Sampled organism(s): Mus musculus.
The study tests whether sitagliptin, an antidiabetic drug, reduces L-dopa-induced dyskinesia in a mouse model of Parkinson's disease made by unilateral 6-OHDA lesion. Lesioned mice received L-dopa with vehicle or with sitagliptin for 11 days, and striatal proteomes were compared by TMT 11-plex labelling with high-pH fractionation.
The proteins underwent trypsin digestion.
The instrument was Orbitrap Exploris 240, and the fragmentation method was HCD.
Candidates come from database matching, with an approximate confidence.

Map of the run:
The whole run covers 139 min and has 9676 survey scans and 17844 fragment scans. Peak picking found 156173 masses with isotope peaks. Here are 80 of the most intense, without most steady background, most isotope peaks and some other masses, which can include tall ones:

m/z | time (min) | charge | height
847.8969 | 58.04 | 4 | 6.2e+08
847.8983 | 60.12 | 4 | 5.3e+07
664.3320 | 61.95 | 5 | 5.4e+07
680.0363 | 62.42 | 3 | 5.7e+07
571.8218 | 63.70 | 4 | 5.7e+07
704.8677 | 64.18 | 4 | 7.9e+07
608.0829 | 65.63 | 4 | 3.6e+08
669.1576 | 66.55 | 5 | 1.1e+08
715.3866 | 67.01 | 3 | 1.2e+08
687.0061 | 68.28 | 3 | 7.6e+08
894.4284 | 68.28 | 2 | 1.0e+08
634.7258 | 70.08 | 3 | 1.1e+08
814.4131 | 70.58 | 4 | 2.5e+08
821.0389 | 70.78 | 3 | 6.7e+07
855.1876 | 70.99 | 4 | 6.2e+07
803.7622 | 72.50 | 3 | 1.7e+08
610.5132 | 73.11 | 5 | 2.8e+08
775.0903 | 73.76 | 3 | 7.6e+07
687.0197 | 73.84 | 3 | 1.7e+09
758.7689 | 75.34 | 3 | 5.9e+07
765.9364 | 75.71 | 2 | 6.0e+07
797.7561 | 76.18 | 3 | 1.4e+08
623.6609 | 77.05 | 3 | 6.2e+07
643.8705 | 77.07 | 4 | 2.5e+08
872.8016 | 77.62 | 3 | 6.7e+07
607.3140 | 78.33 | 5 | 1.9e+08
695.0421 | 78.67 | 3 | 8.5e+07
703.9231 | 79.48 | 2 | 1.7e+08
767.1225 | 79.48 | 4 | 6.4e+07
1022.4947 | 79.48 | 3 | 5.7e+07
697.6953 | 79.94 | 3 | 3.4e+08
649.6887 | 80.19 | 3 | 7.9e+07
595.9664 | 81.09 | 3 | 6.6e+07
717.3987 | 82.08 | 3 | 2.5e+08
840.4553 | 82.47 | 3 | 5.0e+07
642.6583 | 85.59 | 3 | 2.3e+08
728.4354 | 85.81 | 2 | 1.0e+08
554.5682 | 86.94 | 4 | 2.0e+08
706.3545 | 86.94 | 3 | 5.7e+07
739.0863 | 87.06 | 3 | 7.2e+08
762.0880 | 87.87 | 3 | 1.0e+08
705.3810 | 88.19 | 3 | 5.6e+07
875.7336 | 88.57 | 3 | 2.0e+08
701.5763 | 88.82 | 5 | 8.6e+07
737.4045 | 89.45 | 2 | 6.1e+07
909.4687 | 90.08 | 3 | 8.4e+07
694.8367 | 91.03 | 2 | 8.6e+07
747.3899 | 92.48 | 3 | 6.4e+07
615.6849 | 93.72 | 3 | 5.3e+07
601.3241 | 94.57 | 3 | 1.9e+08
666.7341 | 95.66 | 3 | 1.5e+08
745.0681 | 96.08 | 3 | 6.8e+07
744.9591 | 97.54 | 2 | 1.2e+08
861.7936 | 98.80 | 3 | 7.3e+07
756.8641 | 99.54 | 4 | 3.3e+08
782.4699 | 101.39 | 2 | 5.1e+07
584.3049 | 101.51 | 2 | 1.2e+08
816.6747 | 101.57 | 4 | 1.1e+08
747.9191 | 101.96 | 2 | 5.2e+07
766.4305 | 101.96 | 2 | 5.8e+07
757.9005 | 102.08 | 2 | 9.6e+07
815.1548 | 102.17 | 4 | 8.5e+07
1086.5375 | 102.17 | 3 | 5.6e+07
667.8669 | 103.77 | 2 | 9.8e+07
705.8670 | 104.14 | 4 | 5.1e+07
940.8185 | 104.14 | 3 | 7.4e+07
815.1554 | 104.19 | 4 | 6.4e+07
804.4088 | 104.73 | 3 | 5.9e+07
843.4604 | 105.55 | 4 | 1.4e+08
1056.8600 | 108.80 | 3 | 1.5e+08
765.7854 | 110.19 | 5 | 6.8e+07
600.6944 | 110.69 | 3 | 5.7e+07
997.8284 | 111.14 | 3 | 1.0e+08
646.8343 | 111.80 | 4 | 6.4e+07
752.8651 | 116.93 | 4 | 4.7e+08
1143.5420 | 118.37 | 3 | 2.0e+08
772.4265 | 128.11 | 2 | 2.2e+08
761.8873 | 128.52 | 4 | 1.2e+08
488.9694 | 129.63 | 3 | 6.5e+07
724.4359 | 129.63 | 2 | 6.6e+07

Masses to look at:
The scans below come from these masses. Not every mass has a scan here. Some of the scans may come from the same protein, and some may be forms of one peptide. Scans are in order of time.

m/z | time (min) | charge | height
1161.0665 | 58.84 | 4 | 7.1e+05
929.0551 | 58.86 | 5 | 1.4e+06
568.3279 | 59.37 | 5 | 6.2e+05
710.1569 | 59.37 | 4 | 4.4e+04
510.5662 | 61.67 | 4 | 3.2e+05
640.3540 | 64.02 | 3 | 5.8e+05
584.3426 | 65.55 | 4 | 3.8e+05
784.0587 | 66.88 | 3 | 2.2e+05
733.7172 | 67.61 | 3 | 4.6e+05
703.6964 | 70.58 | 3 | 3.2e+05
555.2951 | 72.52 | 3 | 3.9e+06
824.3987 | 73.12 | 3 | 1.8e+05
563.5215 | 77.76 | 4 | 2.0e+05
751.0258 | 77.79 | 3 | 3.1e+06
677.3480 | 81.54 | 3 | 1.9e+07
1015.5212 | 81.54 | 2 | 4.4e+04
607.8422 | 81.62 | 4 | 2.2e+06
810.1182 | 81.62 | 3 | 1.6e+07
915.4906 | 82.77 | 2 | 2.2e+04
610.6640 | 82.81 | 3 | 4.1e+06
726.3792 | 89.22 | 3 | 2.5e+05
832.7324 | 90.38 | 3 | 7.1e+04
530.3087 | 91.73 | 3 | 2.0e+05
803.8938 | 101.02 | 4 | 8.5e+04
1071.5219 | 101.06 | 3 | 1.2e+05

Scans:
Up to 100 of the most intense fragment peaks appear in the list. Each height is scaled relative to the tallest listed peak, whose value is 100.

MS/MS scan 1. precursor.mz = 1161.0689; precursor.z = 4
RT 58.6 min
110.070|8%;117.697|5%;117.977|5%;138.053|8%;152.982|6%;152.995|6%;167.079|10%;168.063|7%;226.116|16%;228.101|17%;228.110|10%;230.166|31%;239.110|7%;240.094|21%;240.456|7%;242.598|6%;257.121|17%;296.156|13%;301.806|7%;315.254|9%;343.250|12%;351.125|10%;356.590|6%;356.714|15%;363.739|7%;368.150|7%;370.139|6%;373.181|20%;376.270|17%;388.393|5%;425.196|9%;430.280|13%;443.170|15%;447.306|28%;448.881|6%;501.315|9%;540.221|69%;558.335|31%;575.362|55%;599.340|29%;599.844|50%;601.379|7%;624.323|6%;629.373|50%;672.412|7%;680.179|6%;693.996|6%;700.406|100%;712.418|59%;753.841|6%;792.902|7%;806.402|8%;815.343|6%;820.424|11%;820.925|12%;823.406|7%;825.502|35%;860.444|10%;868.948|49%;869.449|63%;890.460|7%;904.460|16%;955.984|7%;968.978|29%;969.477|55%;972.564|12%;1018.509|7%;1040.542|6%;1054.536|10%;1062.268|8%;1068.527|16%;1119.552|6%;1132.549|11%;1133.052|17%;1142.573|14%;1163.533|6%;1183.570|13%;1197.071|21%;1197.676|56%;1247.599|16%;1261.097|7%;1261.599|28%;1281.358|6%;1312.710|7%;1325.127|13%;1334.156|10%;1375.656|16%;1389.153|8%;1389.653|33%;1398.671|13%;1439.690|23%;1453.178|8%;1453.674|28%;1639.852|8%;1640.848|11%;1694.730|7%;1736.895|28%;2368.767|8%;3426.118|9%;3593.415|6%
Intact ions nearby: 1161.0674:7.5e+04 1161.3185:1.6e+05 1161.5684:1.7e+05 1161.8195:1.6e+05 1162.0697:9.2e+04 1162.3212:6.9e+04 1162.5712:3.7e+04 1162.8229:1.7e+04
Putative peptide: [TMT6plex]-LSAGAAPSEESPERPVEPTEEQQQQPPTEDPQFLHQAK[TMT6plex] - 99%
Protein: Synapse-associated protein 1 (Syap1, Q9D5V6)
Assigned peaks: 376.27 (y1+), 447.31 (y2+), 575.36 (y3+), 712.42 (y4+), 356.71 (y4++), 825.50 (y5+), 972.56 (y6+), 1197.68 (y8+), 599.34 (y8++), 1312.71 (y9+), 1639.85 (y12+), 820.42 (y12++), 1736.90 (y13+), 868.95 (y13++), 343.25 (b1+), 430.28 (b2+), 501.32 (b3+), 558.34 (b4+), 629.37 (b5+), 700.41 (b6+), 1142.57 (b10+), 806.40 (b14++), 904.46 (b16++), 968.98 (b17++), 1132.55 (b20++), 1197.07 (b21++), 1261.10 (b22++), 1325.13 (b23++), 1389.15 (b24++), 1453.18 (b25++), 860.44 (y13-NH3++), 315.25 (a1+), 601.38 (a5+), 672.41 (a6+), 226.12 (internal-QP), 257.12 (internal-QQ), 296.16 (internal-PPT), 373.18 (internal-PQF), 425.20 (internal-PPTE), 443.17 (internal-PSEE), 540.22 (internal-PPTED), 110.07 (Imm-H), 230.17 (whole tag), 820.93 (y12++ isotope), 869.45 (y13++ isotope), 969.48 (b17++ isotope), 1133.05 (b20++ isotope), 1640.85 (y12+ isotope)

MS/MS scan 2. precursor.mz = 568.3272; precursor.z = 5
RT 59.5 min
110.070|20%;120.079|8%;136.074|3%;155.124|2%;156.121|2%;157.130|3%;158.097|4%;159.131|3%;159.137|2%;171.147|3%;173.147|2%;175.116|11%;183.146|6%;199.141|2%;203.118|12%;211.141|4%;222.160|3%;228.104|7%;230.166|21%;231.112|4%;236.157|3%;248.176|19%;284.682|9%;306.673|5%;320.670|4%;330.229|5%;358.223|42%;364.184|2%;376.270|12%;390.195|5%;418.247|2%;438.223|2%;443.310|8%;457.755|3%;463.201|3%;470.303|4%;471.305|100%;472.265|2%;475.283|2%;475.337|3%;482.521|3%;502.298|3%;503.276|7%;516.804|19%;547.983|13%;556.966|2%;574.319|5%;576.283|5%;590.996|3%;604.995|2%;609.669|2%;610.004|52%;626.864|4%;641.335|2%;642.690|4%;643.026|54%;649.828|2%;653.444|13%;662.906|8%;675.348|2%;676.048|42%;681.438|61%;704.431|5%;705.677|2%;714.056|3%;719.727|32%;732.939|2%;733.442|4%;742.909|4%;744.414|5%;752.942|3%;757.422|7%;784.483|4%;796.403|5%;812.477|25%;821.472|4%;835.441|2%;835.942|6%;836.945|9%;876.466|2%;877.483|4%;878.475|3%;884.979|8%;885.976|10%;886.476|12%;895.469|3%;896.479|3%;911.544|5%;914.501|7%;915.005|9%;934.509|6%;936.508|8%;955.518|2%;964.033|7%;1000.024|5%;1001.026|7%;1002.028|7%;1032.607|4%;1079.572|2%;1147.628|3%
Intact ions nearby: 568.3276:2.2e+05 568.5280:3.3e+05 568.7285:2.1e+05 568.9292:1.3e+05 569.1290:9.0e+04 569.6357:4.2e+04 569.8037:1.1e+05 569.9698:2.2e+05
Putative peptide: [TMT6plex]-QLPLMVVGEHK[TMT6plex]DK[TMT6plex]VIQC[Carbamidomethyl]R - 99%
Protein: WD repeat-containing protein 47 (Wdr47, Q8CGF6)
Assigned peaks: 175.12 (y1+), 463.20 (y3+), 576.28 (y4+), 675.35 (y5+), 1032.61 (y6+), 516.80 (y6++), 1147.63 (y7+), 574.32 (y7++), 752.94 (y8++), 502.30 (y8+++), 821.47 (y9++), 547.98 (y9+++), 591.00 (y10+++), 914.50 (y11++), 610.00 (y11+++), 964.03 (y12++), 643.03 (y12+++), 676.05 (y13+++), 719.73 (y14+++), 757.42 (y15+++), 358.22 (b1+), 471.31 (b2+), 681.44 (b4+), 812.48 (b5+), 911.54 (b6+), 877.48 (y10-NH3++), 955.52 (y12-NH3++), 330.23 (a1+), 443.31 (a2+), 653.44 (a4+), 784.48 (a5+), 171.15 (internal-VV-CO), 183.15 (internal-LP-CO), 199.14 (internal-VV), 203.12 (internal-MV-CO), 211.14 (internal-LP), 231.11 (internal-MV), 110.07 (Imm-H), 230.17 (whole tag), 915.01 (y11++ isotope)

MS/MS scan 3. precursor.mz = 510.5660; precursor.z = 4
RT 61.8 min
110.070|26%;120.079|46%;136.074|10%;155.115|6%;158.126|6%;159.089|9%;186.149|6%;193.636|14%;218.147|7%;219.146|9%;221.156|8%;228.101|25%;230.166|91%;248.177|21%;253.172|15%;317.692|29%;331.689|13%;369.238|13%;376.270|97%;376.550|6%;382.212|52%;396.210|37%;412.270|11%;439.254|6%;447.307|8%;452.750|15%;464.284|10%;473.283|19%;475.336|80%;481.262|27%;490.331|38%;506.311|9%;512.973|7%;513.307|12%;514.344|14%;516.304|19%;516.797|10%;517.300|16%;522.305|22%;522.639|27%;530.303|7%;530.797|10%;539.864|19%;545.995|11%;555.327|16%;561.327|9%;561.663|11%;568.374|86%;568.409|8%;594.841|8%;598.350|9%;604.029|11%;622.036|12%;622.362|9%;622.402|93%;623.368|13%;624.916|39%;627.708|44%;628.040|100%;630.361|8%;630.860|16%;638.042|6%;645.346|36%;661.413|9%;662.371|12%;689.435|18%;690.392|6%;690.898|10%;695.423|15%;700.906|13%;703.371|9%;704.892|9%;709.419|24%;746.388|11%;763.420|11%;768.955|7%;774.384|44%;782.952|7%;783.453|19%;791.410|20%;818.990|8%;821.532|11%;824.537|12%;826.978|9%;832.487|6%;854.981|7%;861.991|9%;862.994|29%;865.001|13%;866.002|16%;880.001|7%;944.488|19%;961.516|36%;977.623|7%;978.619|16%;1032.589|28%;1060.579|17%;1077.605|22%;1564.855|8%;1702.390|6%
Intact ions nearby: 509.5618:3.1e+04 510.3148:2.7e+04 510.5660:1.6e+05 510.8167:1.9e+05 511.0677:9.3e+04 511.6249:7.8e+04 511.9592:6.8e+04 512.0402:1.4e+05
Putative peptide: [TMT6plex]-RFEELGVK[TMT6plex]FVK[TMT6plex] - 99%
Protein: Lactoylglutathione lyase (Glo1, Q9CPU0)
Assigned peaks: 376.27 (y1+), 475.34 (y2+), 622.40 (y3+), 490.33 (y4++), 539.86 (y5++), 568.37 (y6++), 624.92 (y7++), 689.44 (y8++), 193.64 (b1++), 662.37 (b3+), 331.69 (b3++), 791.41 (b4+), 396.21 (b4++), 452.75 (b5++), 961.52 (b6+), 481.26 (b6++), 1060.58 (b7+), 530.80 (b7++), 709.42 (b8++), 473.28 (b8+++), 782.95 (b9++), 522.31 (b9+++), 832.49 (b10++), 555.33 (b10+++), 516.30 (b2-NH3+), 645.35 (b3-NH3+), 774.38 (b4-NH3+), 944.49 (b6-NH3+), 700.91 (b8-NH3++), 763.42 (a4+), 1032.59 (a7+), 506.31 (prec-NH3++++), 514.34 (internal-GVK[TMT6plex]), 661.41 (internal-GVK[TMT6plex]F), 120.08 (Imm-F), 230.17 (whole tag), 522.64 (b9+++ isotope)

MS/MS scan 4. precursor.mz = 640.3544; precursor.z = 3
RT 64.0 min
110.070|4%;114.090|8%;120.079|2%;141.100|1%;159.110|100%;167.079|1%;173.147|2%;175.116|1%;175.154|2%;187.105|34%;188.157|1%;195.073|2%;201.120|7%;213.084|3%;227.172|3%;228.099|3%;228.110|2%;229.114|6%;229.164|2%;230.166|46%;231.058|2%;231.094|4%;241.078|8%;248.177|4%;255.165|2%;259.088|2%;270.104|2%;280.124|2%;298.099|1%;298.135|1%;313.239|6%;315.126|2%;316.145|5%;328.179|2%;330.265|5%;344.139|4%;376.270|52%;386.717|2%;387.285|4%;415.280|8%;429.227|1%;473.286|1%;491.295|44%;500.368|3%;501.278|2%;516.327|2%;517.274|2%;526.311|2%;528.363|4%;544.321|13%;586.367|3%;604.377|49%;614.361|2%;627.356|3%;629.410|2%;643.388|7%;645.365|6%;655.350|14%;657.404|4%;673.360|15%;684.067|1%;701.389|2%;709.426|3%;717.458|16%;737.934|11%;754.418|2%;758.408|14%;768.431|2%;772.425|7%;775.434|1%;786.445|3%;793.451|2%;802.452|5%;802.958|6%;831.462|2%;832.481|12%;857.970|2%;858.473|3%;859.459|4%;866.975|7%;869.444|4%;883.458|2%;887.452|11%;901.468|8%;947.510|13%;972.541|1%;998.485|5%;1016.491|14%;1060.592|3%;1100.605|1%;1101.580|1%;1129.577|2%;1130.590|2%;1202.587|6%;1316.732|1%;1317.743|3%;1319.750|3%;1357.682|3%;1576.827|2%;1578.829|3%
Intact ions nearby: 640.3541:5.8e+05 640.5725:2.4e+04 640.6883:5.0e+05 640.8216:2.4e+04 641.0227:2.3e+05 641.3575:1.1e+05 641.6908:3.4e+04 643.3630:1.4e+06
Putative peptide: SVEEGK[TMT6plex]IDDILDK[TMT6plex] - 99%
Protein: Synapse-associated protein 1 (Syap1, Q9D5V6)
Assigned peaks: 376.27 (y1+), 491.30 (y2+), 604.38 (y3+), 717.46 (y4+), 832.48 (y5+), 947.51 (y6+), 1060.59 (y7+), 709.43 (y8++), 737.93 (y9++), 802.45 (y10++), 866.98 (y11++), 187.11 (b2+), 316.15 (b3+), 859.46 (b6+), 972.54 (b7+), 1202.59 (b9+), 473.29 (y2-H2O+), 586.37 (y3-H2O+), 793.45 (y10-H2O++), 857.97 (y11-H2O++), 298.14 (b3-H2O+), 159.11 (a2+), 831.46 (a6+), 201.12 (internal-VE-CO), 227.17 (internal-IL), 229.11 (internal-VE), 231.06 (internal-DD), 231.09 (internal-EE-CO), 241.08 (internal-EE-H2O), 259.09 (internal-EE), 344.14 (internal-IDD), 387.29 (internal-GK[TMT6plex]-CO), 415.28 (internal-GK[TMT6plex]), 526.31 (internal-EGK[TMT6plex]-H2O), 528.36 (internal-GK[TMT6plex]I), 544.32 (internal-EGK[TMT6plex]), 643.39 (internal-GK[TMT6plex]ID), 657.40 (internal-EGK[TMT6plex]I), 673.36 (internal-EEGK[TMT6plex]), 701.39 (internal-K[TMT6plex]IDD), 230.17 (whole tag), 802.96 (y10++ isotope), 858.47 (y11-H2O++ isotope)

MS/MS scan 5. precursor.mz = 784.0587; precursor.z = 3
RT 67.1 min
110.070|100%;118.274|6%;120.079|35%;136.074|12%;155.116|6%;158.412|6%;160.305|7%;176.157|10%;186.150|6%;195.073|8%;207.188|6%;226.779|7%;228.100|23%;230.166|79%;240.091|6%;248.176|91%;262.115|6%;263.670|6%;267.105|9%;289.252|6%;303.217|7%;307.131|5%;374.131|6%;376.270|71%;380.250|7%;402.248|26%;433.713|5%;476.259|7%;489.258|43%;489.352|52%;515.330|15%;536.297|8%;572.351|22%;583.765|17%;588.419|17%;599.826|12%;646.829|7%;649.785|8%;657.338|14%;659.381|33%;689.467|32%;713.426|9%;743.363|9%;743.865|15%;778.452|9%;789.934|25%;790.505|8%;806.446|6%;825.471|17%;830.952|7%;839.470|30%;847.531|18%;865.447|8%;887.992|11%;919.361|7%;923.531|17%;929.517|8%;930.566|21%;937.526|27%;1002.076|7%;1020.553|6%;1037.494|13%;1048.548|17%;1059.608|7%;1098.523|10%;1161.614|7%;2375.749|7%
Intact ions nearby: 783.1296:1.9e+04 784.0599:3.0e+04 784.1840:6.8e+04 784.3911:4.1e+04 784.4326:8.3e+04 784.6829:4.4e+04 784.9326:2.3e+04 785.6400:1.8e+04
Putative peptide: [TMT6plex]-WYK[TMT6plex]FDDGDVTEC[Carbamidomethyl]K[TMT6plex] - 75%
Protein: Ubiquitin carboxyl-terminal hydrolase 9X (Usp9x, P70398), if the peptide is right
Assigned peaks: 376.27 (y1+), 536.30 (y2+), 865.45 (y5+), 1037.49 (y7+), 599.83 (b5++), 657.34 (b6++), 743.36 (b8++), 120.08 (Imm-F), 136.07 (Imm-Y), 230.17 (whole tag), 743.87 (b8++ isotope)

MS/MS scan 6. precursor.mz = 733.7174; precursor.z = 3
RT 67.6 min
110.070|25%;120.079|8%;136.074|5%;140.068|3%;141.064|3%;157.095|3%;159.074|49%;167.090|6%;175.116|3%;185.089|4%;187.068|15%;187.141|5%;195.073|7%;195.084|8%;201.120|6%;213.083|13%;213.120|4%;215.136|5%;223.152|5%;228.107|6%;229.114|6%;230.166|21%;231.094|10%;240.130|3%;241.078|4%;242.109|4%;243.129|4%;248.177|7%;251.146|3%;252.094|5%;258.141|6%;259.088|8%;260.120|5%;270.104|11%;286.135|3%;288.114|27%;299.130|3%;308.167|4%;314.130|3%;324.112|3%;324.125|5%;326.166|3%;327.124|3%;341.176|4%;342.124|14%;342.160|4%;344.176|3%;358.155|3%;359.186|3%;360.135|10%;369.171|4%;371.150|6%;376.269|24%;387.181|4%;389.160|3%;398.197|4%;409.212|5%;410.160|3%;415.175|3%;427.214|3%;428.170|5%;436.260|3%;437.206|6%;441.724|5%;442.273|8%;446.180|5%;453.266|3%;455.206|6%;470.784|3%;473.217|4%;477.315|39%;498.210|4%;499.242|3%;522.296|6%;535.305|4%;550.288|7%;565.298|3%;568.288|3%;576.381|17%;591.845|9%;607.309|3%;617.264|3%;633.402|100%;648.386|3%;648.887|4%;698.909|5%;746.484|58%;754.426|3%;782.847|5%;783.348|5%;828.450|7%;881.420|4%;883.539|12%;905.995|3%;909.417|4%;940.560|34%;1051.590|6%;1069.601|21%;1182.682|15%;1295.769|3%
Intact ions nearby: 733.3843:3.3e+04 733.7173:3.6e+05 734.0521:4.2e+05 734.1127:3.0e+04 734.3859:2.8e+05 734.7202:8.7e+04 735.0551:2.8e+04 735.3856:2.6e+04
Putative peptide: TGETGVEETILEGHLGVTK[TMT6plex] - 99%
Protein: Ubiquitin carboxyl-terminal hydrolase 9X (Usp9x, P70398)
Assigned peaks: 376.27 (y1+), 477.32 (y2+), 576.38 (y3+), 633.40 (y4+), 746.48 (y5+), 883.54 (y6+), 442.27 (y6++), 940.56 (y7+), 470.78 (y7++), 1069.60 (y8+), 535.31 (y8++), 1182.68 (y9+), 591.85 (y9++), 1295.77 (y10+), 648.39 (y10++), 698.91 (y11++), 906.00 (y15++), 159.07 (b2+), 288.11 (b3+), 389.16 (b4+), 446.18 (b5+), 1051.59 (y8-H2O+), 754.43 (y12-H2O++), 141.06 (b2-H2O+), 270.10 (b3-H2O+), 371.15 (b4-H2O+), 428.17 (b5-H2O+), 260.12 (a3+), 157.10 (internal-GV), 167.09 (internal-GH-CO), 187.07 (internal-GE), 187.14 (internal-TI-CO), 195.08 (internal-GH), 201.12 (internal-VT), 213.08 (internal-ET-H2O), 215.14 (internal-TI), 223.15 (internal-HL-CO), 229.11 (internal-VE), 231.09 (internal-ET), 240.13 (internal-TGV-H2O), 241.08 (internal-EE-H2O), 243.13 (internal-LE), 251.15 (internal-HL), 258.14 (internal-TGV), 259.09 (internal-EE), 286.14 (internal-GVE), 308.17 (internal-GHL), 324.13 (internal-EGH), 326.17 (internal-ETI-H2O), 342.12 (internal-EET-H2O), 344.18 (internal-ETI), 358.16 (internal-VEE), 360.14 (internal-EET), 387.18 (internal-ETGV), 415.18 (internal-GVEE), 437.21 (internal-LEGH), 473.22 (internal-EETI), 110.07 (Imm-H), 230.17 (whole tag), 648.89 (y10++ isotope)

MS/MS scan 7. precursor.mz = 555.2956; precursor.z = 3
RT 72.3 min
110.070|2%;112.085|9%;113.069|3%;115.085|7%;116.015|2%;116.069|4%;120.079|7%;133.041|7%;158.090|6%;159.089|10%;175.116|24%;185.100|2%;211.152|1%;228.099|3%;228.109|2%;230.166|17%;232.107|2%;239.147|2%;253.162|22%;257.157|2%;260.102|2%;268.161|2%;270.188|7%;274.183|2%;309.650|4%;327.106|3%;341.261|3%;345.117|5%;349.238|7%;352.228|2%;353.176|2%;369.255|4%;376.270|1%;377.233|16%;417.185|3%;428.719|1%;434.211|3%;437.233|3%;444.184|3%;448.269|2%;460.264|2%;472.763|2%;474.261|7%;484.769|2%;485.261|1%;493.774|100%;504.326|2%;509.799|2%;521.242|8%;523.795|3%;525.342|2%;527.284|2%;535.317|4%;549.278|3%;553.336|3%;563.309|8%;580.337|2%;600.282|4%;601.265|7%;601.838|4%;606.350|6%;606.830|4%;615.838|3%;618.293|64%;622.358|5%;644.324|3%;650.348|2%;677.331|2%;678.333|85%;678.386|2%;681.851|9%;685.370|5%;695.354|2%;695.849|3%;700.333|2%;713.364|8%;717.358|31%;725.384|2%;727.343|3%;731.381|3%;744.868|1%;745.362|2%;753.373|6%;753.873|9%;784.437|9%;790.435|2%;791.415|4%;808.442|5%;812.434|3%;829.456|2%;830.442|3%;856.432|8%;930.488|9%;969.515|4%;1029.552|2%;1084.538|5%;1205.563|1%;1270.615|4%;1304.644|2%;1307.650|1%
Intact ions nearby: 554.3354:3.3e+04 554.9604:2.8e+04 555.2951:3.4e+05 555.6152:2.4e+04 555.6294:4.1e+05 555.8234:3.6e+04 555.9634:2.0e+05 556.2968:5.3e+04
Putative peptide: [TMT6plex]-FWDLRVPSC[Carbamidomethyl]VR - 99%
Protein: WD repeat-containing protein 47 (Wdr47, Q8CGF6)
Assigned peaks: 175.12 (y1+), 274.18 (y2+), 434.21 (y3+), 521.24 (y4+), 618.29 (y5+), 309.65 (y5++), 717.36 (y6+), 437.23 (y7++), 493.77 (y8++), 644.32 (y10++), 377.23 (b1+), 563.31 (b2+), 678.33 (b3+), 791.42 (b4+), 474.26 (b5++), 523.80 (b6++), 615.84 (b8++), 695.85 (b9++), 158.09 (y1-NH3+), 257.16 (y2-NH3+), 417.19 (y3-NH3+), 600.28 (y5-H2O+), 601.27 (y5-NH3+), 700.33 (y6-NH3+), 856.43 (y7-NH3+), 428.72 (y7-NH3++), 969.52 (y8-NH3+), 484.77 (y8-H2O++), 485.26 (y8-NH3++), 1084.54 (y9-NH3+), 1270.62 (y10-NH3+), 930.49 (b5-NH3+), 1029.55 (b6-NH3+), 606.83 (b8-H2O++), 349.24 (a1+), 535.32 (a2+), 232.11 (internal-C[Carbamidomethyl]V-CO), 260.10 (internal-C[Carbamidomethyl]V), 270.19 (internal-LR), 327.11 (internal-PSC[Carbamidomethyl]-H2O), 345.12 (internal-PSC[Carbamidomethyl]), 369.26 (internal-LRV), 444.18 (internal-VPSC[Carbamidomethyl]), 112.09 (Imm-R-NH3), 120.08 (Imm-F), 133.04 (Imm-C(cam)), 159.09 (Imm-W), 230.17 (whole tag)

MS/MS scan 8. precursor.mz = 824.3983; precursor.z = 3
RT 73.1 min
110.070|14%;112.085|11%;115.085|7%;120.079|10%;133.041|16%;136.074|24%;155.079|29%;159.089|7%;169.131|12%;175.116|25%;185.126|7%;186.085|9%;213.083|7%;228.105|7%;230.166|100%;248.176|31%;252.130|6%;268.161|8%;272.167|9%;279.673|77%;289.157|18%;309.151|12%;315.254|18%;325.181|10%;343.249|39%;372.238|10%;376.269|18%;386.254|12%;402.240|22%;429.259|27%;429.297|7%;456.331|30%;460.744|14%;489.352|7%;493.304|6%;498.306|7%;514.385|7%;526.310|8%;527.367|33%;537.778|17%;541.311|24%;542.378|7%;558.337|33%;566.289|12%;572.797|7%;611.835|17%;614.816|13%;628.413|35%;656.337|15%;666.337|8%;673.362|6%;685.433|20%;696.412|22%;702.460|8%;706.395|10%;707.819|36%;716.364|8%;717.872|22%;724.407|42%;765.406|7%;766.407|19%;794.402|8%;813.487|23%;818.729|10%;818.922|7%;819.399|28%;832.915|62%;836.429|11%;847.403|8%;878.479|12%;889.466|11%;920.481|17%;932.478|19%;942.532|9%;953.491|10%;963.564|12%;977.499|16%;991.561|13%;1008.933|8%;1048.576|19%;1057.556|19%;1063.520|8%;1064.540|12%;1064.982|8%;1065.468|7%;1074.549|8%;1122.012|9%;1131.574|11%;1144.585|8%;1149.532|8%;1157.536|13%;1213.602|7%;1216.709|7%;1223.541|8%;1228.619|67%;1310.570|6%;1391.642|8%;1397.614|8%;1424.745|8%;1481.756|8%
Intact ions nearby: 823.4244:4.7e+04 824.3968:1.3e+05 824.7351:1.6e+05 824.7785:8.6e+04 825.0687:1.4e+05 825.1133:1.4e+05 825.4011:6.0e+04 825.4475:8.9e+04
Putative peptide: [TMT6plex]-LLATGQEDSSC[Carbamidomethyl]MLYDIRGGR - 99%
Protein: WD repeat-containing protein 47 (Wdr47, Q8CGF6)
Assigned peaks: 175.12 (y1+), 289.16 (y3+), 558.34 (y5+), 279.67 (y5++), 673.36 (y6+), 836.43 (y7+), 707.82 (y12++), 1064.98 (y19++), 343.25 (b1+), 456.33 (b2+), 527.37 (b3+), 628.41 (b4+), 685.43 (b5+), 813.49 (b6+), 942.53 (b7+), 1057.56 (b8+), 1144.59 (b9+), 1391.64 (b11+), 541.31 (y5-NH3+), 656.34 (y6-NH3+), 819.40 (y7-NH3+), 932.48 (y8-NH3+), 1063.52 (y9-NH3+), 1223.54 (y10-NH3+), 1310.57 (y11-NH3+), 1397.61 (y12-NH3+), 1213.60 (b10-H2O+), 315.25 (a1+), 818.73 (prec-NH3+++), 112.09 (Imm-R-NH3), 133.04 (Imm-C(cam)), 136.07 (Imm-Y), 230.17 (whole tag)

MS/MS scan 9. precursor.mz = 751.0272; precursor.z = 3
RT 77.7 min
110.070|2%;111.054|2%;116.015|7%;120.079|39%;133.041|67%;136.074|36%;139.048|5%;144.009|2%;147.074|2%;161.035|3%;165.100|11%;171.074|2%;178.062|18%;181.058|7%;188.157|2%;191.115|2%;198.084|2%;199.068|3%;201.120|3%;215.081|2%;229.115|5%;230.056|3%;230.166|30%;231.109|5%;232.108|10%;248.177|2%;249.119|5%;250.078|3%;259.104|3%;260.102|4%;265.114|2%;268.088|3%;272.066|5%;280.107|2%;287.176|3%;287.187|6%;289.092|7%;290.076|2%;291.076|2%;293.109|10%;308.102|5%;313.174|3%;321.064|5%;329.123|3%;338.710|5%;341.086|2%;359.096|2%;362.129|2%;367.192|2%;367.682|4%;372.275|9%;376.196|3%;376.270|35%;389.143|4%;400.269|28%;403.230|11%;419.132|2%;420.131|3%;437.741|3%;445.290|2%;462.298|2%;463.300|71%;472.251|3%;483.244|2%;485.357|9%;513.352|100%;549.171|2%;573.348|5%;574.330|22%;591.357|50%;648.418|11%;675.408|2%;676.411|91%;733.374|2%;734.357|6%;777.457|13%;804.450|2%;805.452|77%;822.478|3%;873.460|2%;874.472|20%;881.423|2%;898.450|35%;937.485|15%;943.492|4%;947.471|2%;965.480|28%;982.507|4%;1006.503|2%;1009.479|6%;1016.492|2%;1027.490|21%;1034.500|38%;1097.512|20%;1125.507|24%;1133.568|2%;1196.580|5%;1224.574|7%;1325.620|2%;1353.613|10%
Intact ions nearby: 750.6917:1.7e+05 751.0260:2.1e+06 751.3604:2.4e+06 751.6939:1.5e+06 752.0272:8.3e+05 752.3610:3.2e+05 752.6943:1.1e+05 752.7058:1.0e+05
Putative peptide: [TMT6plex]-GLLYEC[Carbamidomethyl]C[Carbamidomethyl]VEFC[Carbamidomethyl]QSK[TMT6plex] - 99%
Protein: WD repeat-containing protein 47 (Wdr47, Q8CGF6)
Assigned peaks: 376.27 (y1+), 463.30 (y2+), 591.36 (y3+), 376.20 (y4++), 898.45 (y5+), 1027.49 (y6+), 287.19 (b1+), 400.27 (b2+), 513.35 (b3+), 676.41 (b4+), 805.45 (b5+), 965.48 (b6+), 1125.51 (b7+), 1224.57 (b8+), 1353.61 (b9+), 445.29 (y2-H2O+), 573.35 (y3-H2O+), 574.33 (y3-NH3+), 287.18 (y3-H2O++), 733.37 (y4-H2O+), 734.36 (y4-NH3+), 367.19 (y4-H2O++), 367.68 (y4-NH3++), 881.42 (y5-NH3+), 1009.48 (y6-H2O+), 947.47 (b6-H2O+), 372.28 (a2+), 485.36 (a3+), 648.42 (a4+), 777.46 (a5+), 937.49 (a6+), 1097.51 (a7+), 1196.58 (a8+), 1325.62 (a9+), 201.12 (internal-VE-CO), 229.12 (internal-VE), 232.11 (internal-C[Carbamidomethyl]V-CO), 260.10 (internal-C[Carbamidomethyl]V), 265.11 (internal-YE-CO), 272.07 (internal-EC[Carbamidomethyl]-H2O), 280.11 (internal-FC[Carbamidomethyl]-CO), 289.09 (internal-C[Carbamidomethyl]Q), 290.08 (internal-EC[Carbamidomethyl]), 293.11 (internal-YE), 308.10 (internal-FC[Carbamidomethyl]), 321.06 (internal-C[Carbamidomethyl]C[Carbamidomethyl]), 389.14 (internal-C[Carbamidomethyl]VE), 420.13 (internal-C[Carbamidomethyl]C[Carbamidomethyl]V), 549.17 (internal-EC[Carbamidomethyl]C[Carbamidomethyl]V), 120.08 (Imm-F), 133.04 (Imm-C(cam)), 136.07 (Imm-Y), 230.17 (whole tag)

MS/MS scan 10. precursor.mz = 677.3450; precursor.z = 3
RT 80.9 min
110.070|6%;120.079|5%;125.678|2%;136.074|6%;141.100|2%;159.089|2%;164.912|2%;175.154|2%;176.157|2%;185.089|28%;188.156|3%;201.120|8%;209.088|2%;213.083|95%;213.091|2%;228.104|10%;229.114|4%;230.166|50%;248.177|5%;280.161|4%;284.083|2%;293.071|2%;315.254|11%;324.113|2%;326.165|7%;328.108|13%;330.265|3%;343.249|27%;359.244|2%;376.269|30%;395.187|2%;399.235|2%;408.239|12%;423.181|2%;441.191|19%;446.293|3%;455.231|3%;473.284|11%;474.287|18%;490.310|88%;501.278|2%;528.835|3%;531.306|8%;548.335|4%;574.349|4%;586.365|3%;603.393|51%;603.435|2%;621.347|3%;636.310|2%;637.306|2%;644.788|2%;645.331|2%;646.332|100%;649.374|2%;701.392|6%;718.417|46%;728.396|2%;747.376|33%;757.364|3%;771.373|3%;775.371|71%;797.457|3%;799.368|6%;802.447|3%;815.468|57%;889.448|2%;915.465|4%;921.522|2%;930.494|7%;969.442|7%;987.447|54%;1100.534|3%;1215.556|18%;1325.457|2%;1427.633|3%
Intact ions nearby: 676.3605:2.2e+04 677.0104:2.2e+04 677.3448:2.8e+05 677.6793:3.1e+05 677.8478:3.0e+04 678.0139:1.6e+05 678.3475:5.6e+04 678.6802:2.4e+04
Putative peptide: [TMT6plex]-LMGDEPDLDPDINK[TMT6plex] - 99%
Protein: Ubiquitin carboxyl-terminal hydrolase 9X (Usp9x, P70398)
Assigned peaks: 376.27 (y1+), 490.31 (y2+), 603.39 (y3+), 718.42 (y4+), 815.47 (y5+), 408.24 (y5++), 930.49 (y6+), 343.25 (b1+), 474.29 (b2+), 531.31 (b3+), 646.33 (b4+), 775.37 (b5+), 987.45 (b7+), 1100.53 (b8+), 1215.56 (b9+), 1427.63 (b11+), 359.24 (y1-NH3+), 473.28 (y2-NH3+), 586.37 (y3-NH3+), 701.39 (y4-NH3+), 797.46 (y5-H2O+), 399.24 (y5-H2O++), 757.36 (b5-H2O+), 969.44 (b7-H2O+), 315.25 (a1+), 446.29 (a2+), 747.38 (a5+), 185.09 (internal-PD-CO), 201.12 (internal-DL-CO), 213.08 (internal-PD), 229.11 (internal-DL), 326.17 (internal-PDL), 328.11 (internal-DPD), 441.19 (internal-PDLD), 230.17 (whole tag)

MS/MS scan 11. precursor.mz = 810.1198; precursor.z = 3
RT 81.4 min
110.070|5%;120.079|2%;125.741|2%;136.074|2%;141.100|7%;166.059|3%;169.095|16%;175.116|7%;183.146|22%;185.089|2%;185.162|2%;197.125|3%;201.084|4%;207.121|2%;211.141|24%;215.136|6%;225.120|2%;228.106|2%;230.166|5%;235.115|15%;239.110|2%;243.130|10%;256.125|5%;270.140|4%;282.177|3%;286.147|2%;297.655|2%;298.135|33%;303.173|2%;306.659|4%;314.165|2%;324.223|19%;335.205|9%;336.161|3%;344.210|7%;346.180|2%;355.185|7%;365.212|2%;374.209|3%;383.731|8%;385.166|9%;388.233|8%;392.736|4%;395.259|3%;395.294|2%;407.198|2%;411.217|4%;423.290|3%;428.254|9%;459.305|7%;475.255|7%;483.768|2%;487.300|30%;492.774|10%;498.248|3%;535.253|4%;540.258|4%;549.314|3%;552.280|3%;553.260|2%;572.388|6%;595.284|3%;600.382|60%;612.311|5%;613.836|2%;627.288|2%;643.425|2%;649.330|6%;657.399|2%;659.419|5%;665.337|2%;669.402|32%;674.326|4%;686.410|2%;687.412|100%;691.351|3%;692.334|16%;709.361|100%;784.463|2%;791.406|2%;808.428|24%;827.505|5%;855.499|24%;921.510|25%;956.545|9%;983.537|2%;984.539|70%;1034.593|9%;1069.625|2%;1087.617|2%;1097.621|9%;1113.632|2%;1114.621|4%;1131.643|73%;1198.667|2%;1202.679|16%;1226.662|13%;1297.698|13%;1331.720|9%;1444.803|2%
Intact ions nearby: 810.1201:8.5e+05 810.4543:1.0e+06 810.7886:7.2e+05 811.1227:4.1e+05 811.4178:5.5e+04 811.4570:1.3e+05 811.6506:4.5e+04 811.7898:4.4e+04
Putative peptide: [TMT6plex]-GTVISPAELEAPILVPHTAQR - 99%
Protein: Vacuolar protein sorting-associated protein 52 homolog (Vps52, Q8C754)
Assigned peaks: 175.12 (y1+), 303.17 (y2+), 374.21 (y3+), 475.26 (y4+), 612.31 (y5+), 306.66 (y5++), 709.36 (y6+), 355.19 (y6++), 808.43 (y7+), 921.51 (y8+), 1034.59 (y9+), 1131.64 (y10+), 1202.68 (y11+), 1331.72 (y12+), 1444.80 (y13+), 388.23 (b2+), 487.30 (b3+), 600.38 (b4+), 687.41 (b5+), 784.46 (b6+), 855.50 (b7+), 984.54 (b8+), 1097.62 (b9+), 1226.66 (b10+), 1297.70 (b11+), 286.15 (y2-NH3+), 595.28 (y5-NH3+), 297.66 (y5-H2O++), 691.35 (y6-H2O+), 692.33 (y6-NH3+), 346.18 (y6-H2O++), 791.41 (y7-NH3+), 1113.63 (y10-H2O+), 1114.62 (y10-NH3+), 669.40 (b5-H2O+), 459.31 (a3+), 572.39 (a4+), 659.42 (a5+), 827.51 (a7+), 956.55 (a8+), 1069.63 (a9+), 1198.67 (a10+), 141.10 (internal-PA-CO), 169.10 (internal-PA), 183.15 (internal-PI-CO), 185.09 (internal-SP), 197.13 (internal-VP), 201.08 (internal-AE), 207.12 (internal-PH-CO), 211.14 (internal-PI), 215.14 (internal-EL-CO), 225.12 (internal-EL-H2O), 235.12 (internal-PH), 239.11 (internal-HT), 243.13 (internal-EL), 256.13 (internal-SPA), 282.18 (internal-API), 298.14 (internal-PAE), 314.17 (internal-AEL), 324.22 (internal-PIL), 336.16 (internal-PHT), 385.17 (internal-SPAE), 395.26 (internal-APIL), 407.20 (internal-PHTA), 411.22 (internal-PAEL), 423.29 (internal-PILV), 535.25 (internal-PHTAQ), 540.26 (internal-PAELE), 657.40 (internal-PILVPH), 110.07 (Imm-H), 230.17 (whole tag)

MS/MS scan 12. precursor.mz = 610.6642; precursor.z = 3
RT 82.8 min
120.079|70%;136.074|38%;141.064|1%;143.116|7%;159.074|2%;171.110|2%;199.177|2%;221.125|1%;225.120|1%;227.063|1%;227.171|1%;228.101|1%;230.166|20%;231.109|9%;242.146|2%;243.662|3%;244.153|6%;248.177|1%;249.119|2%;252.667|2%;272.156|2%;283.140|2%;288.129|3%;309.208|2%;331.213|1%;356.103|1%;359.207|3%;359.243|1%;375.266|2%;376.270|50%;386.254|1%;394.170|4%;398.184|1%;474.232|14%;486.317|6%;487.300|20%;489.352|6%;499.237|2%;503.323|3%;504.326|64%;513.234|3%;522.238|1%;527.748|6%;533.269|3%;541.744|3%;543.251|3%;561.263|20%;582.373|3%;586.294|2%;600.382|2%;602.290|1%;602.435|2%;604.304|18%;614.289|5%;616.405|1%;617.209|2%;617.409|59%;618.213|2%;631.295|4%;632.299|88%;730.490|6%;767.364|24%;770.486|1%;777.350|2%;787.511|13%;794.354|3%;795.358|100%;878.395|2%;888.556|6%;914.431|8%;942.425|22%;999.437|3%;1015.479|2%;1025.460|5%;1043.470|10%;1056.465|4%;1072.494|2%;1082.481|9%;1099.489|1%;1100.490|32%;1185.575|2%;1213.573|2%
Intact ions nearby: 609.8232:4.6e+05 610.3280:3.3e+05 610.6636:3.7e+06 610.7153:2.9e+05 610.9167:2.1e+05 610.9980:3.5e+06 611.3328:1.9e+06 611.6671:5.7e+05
Putative peptide: [TMT6plex]-EDSAYFTGILQK[TMT6plex] - 99%
Protein: Reticulon-1 (Rtn1, Q8K0T0)
Assigned peaks: 376.27 (y1+), 504.33 (y2+), 252.67 (y2++), 617.41 (y3+), 309.21 (y3++), 730.49 (y4+), 787.51 (y5+), 888.56 (y6+), 359.21 (b1+), 474.23 (b2+), 561.26 (b3+), 632.30 (b4+), 795.36 (b5+), 942.43 (b6+), 1043.47 (b7+), 1100.49 (b8+), 1213.57 (b9+), 359.24 (y1-NH3+), 486.32 (y2-H2O+), 487.30 (y2-NH3+), 244.15 (y2-NH3++), 600.38 (y3-NH3+), 770.49 (y5-NH3+), 543.25 (b3-H2O+), 614.29 (b4-H2O+), 777.35 (b5-H2O+), 1025.46 (b7-H2O+), 1082.48 (b8-H2O+), 331.21 (a1+), 533.27 (a3+), 604.30 (a4+), 767.36 (a5+), 914.43 (a6+), 1015.48 (a7+), 1072.49 (a8+), 1185.58 (a9+), 141.06 (internal-SA-H2O), 143.12 (internal-GI-CO), 159.07 (internal-SA), 171.11 (internal-GI), 199.18 (internal-IL-CO), 221.13 (internal-FT-CO), 227.17 (internal-IL), 231.11 (internal-FT-H2O), 242.15 (internal-LQ), 249.12 (internal-FT), 272.16 (internal-TGI), 120.08 (Imm-F), 136.07 (Imm-Y), 230.17 (whole tag)

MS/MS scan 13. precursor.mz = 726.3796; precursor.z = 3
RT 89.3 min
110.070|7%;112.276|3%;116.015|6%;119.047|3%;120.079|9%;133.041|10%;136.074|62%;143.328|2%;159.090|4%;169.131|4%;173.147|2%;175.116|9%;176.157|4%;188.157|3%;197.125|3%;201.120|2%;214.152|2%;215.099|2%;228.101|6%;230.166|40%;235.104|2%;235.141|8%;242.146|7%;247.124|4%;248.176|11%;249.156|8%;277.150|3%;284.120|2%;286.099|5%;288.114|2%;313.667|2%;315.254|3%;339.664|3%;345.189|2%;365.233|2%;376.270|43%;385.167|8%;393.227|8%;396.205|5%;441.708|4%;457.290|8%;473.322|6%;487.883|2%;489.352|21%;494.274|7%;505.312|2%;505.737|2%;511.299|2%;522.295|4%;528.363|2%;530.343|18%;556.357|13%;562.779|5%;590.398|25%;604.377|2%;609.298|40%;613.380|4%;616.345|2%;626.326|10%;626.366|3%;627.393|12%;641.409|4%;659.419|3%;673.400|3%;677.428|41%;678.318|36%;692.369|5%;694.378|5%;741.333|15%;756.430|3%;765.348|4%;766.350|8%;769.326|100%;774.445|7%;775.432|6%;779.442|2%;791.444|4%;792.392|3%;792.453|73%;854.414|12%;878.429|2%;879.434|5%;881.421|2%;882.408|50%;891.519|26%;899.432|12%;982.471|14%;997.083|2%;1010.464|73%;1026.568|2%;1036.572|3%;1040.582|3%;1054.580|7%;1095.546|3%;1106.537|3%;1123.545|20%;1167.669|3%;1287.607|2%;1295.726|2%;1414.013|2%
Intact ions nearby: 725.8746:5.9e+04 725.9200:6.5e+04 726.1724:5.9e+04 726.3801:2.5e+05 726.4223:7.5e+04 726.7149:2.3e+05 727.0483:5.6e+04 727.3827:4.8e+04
Putative peptide: [TMT6plex]-YTDC[Carbamidomethyl]LQLYVN[Deamidated]STLK[TMT6plex] - 99%
Protein: Reticulon-1 (Rtn1, Q8K0T0)
Assigned peaks: 376.27 (y1+), 489.35 (y2+), 590.40 (y3+), 677.43 (y4+), 792.45 (y5+), 891.52 (y6+), 1054.58 (y7+), 1167.67 (y8+), 1295.73 (y9+), 393.23 (b1+), 494.27 (b2+), 609.30 (b3+), 769.33 (b4+), 882.41 (b5+), 1010.46 (b6+), 1123.55 (b7+), 659.42 (y4-H2O+), 774.45 (y5-H2O+), 775.43 (y5-NH3+), 1036.57 (y7-H2O+), 365.23 (a1+), 741.33 (a4+), 854.41 (a5+), 982.47 (a6+), 1095.55 (a7+), 214.15 (internal-LQ-CO), 215.10 (internal-VN[Deamidated]), 242.15 (internal-LQ), 249.16 (internal-LY-CO), 277.15 (internal-LY), 133.04 (Imm-C(cam)), 136.07 (Imm-Y), 230.17 (whole tag)

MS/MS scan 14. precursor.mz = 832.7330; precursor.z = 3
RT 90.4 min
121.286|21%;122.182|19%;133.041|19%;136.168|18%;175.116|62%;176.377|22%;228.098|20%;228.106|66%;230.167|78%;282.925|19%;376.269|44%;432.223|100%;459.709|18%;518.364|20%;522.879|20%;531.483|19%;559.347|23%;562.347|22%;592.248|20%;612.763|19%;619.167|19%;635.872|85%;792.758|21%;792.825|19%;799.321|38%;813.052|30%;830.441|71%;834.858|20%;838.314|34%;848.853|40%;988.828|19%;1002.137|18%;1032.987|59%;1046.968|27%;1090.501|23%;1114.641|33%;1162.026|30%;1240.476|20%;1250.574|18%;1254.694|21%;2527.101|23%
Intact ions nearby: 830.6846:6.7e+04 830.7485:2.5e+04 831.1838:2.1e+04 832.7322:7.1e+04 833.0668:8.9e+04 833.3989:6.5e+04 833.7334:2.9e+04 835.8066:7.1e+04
Putative peptide: [TMT6plex]-SN[Deamidated]C[Carbamidomethyl]MDC[Carbamidomethyl]LDRTNVIQSLLAR - 99%
Protein: Phosphatidylinositol-3-phosphatase SAC1 (Sacm1l, Q9EP69)
Assigned peaks: 175.12 (y1+), 559.35 (y5+), 1114.64 (y10+), 635.87 (y11++), 1032.99 (y17++), 1090.50 (y18++), 432.22 (b2+), 592.25 (b3+), 838.31 (b5+), 799.32 (b11++), 848.85 (b12++), 133.04 (Imm-C(cam)), 230.17 (whole tag)

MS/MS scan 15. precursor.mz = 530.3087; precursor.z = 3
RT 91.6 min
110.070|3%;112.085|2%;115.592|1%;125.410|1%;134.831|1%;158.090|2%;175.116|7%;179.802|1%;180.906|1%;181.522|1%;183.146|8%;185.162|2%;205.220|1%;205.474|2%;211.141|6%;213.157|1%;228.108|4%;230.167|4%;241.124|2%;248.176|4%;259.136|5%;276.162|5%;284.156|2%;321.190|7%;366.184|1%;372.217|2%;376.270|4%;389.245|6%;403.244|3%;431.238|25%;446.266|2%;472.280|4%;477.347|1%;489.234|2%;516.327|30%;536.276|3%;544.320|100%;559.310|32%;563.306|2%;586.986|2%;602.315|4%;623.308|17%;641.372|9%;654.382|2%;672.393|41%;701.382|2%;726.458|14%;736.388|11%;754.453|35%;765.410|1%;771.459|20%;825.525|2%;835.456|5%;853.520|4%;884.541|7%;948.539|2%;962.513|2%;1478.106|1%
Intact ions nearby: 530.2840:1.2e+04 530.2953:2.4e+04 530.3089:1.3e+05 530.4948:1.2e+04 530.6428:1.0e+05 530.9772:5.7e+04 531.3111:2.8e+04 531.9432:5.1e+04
Putative peptide: [TMT6plex]-SGGLPLVLSM[Oxidation]LTR - 99%
Protein: Ubiquitin carboxyl-terminal hydrolase 9X (Usp9x, P70398)
Assigned peaks: 175.12 (y1+), 276.16 (y2+), 389.25 (y3+), 536.28 (y4+), 623.31 (y5+), 736.39 (y6+), 835.46 (y7+), 948.54 (y8+), 431.24 (b3+), 544.32 (b4+), 641.37 (b5+), 754.45 (b6+), 853.52 (b7+), 158.09 (y1-NH3+), 259.14 (y2-NH3+), 372.22 (y3-NH3+), 472.28 (y4-CH4SO+), 559.31 (y5-CH4SO+), 672.39 (y6-CH4SO+), 771.46 (y7-CH4SO+), 884.54 (y8-CH4SO+), 403.24 (a3+), 516.33 (a4+), 726.46 (a6+), 825.53 (a7+), 183.15 (internal-LP-CO), 185.16 (internal-LV-CO), 211.14 (internal-LP), 213.16 (internal-LV), 112.09 (Imm-R-NH3), 230.17 (whole tag)

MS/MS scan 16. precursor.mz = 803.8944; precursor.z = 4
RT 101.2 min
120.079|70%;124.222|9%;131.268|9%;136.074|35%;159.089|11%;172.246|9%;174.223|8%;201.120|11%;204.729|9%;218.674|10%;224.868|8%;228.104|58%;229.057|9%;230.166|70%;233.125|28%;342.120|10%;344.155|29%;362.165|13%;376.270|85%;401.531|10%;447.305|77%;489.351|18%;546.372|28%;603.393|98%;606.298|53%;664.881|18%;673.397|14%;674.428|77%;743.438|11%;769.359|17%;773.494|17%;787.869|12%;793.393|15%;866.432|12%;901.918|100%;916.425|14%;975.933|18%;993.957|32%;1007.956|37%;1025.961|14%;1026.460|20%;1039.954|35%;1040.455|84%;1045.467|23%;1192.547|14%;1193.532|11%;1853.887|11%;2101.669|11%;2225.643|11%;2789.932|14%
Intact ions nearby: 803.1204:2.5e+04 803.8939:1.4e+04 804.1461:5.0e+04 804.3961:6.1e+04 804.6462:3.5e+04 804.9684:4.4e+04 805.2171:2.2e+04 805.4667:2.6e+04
Putative peptide: [TMT6plex]-FNDYFEFPRELDM[Oxidation]EPYTVAGVAK[TMT6plex] - 99%
Protein: Ubiquitin carboxyl-terminal hydrolase 9X (Usp9x, P70398)
Assigned peaks: 376.27 (y1+), 447.31 (y2+), 546.37 (y3+), 603.39 (y4+), 674.43 (y5+), 773.49 (y6+), 606.30 (b3+), 769.36 (b4+), 916.43 (b5+), 1045.47 (b6+), 787.87 (b10++), 901.92 (b12++), 1039.95 (b14++), 201.12 (internal-TV), 344.16 (internal-PYT-H2O), 362.17 (internal-PYT), 120.08 (Imm-F), 136.07 (Imm-Y), 230.17 (whole tag), 1040.46 (b14++ isotope)

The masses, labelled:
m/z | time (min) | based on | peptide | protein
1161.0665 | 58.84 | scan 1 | [TMT6plex]-LSAGAAPSEESPERPVEPTEEQQQQPPTEDPQFLHQAK[TMT6plex] | Syap1
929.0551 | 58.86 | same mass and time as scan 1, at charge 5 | [TMT6plex]-LSAGAAPSEESPERPVEPTEEQQQQPPTEDPQFLHQAK[TMT6plex] | Syap1
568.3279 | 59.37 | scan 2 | [TMT6plex]-QLPLMVVGEHK[TMT6plex]DK[TMT6plex]VIQC[Carbamidomethyl]R | Wdr47
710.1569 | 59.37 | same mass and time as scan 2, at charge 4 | [TMT6plex]-QLPLMVVGEHK[TMT6plex]DK[TMT6plex]VIQC[Carbamidomethyl]R | Wdr47
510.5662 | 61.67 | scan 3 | [TMT6plex]-RFEELGVK[TMT6plex]FVK[TMT6plex] | Glo1
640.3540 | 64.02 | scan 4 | SVEEGK[TMT6plex]IDDILDK[TMT6plex] | Syap1
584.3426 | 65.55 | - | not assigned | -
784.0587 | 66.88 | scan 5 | [TMT6plex]-WYK[TMT6plex]FDDGDVTEC[Carbamidomethyl]K[TMT6plex] (uncertain) | Usp9x, if the peptide is right
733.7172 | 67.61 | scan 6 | TGETGVEETILEGHLGVTK[TMT6plex] | Usp9x
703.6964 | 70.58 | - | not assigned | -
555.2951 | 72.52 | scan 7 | [TMT6plex]-FWDLRVPSC[Carbamidomethyl]VR | Wdr47
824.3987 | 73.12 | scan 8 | [TMT6plex]-LLATGQEDSSC[Carbamidomethyl]MLYDIRGGR | Wdr47
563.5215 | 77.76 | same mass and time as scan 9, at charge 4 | [TMT6plex]-GLLYEC[Carbamidomethyl]C[Carbamidomethyl]VEFC[Carbamidomethyl]QSK[TMT6plex] | Wdr47
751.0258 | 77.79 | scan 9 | [TMT6plex]-GLLYEC[Carbamidomethyl]C[Carbamidomethyl]VEFC[Carbamidomethyl]QSK[TMT6plex] | Wdr47
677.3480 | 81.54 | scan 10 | [TMT6plex]-LMGDEPDLDPDINK[TMT6plex] | Usp9x
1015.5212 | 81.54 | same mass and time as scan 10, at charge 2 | [TMT6plex]-LMGDEPDLDPDINK[TMT6plex] | Usp9x
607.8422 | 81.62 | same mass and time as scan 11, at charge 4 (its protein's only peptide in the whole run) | [TMT6plex]-GTVISPAELEAPILVPHTAQR | Vps52 (rests on one peptide)
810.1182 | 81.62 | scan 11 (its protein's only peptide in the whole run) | [TMT6plex]-GTVISPAELEAPILVPHTAQR | Vps52 (rests on one peptide)
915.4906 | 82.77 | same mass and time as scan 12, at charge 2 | [TMT6plex]-EDSAYFTGILQK[TMT6plex] | Rtn1
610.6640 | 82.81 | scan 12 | [TMT6plex]-EDSAYFTGILQK[TMT6plex] | Rtn1
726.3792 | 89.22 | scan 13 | [TMT6plex]-YTDC[Carbamidomethyl]LQLYVN[Deamidated]STLK[TMT6plex] | Rtn1
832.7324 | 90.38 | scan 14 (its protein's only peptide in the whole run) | [TMT6plex]-SN[Deamidated]C[Carbamidomethyl]MDC[Carbamidomethyl]LDRTNVIQSLLAR | Sacm1l (rests on one peptide)
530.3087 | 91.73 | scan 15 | [TMT6plex]-SGGLPLVLSM[Oxidation]LTR | Usp9x
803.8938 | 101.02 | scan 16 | [TMT6plex]-FNDYFEFPRELDM[Oxidation]EPYTVAGVAK[TMT6plex] | Usp9x
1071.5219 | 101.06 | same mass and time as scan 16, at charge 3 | [TMT6plex]-FNDYFEFPRELDM[Oxidation]EPYTVAGVAK[TMT6plex] | Usp9x

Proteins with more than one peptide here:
- Scans 1 and 4: 2 peptides of Synapse-associated protein 1 (Syap1, Q9D5V6). These scans cover residues 32-69 and 100-112 of its 365 residues.
- Scans 2, 7, 8 and 9: 4 peptides of WD repeat-containing protein 47 (Wdr47, Q8CGF6). These scans cover residues 201-214, 781-791, 815-834 and 879-896 of its 920 residues.
- Scans 6, 10, 15 and 16: 4 peptides of Ubiquitin carboxyl-terminal hydrolase 9X (Usp9x, P70398). These scans cover residues 704-717, 1120-1132, 1417-1435 and 1812-1834 of its 2559 residues. Scan 5 may belong here too.
- Scans 12 and 13: 2 peptides of Reticulon-1 (Rtn1, Q8K0T0). These scans cover residues 118-129 and 679-692 of its 780 residues.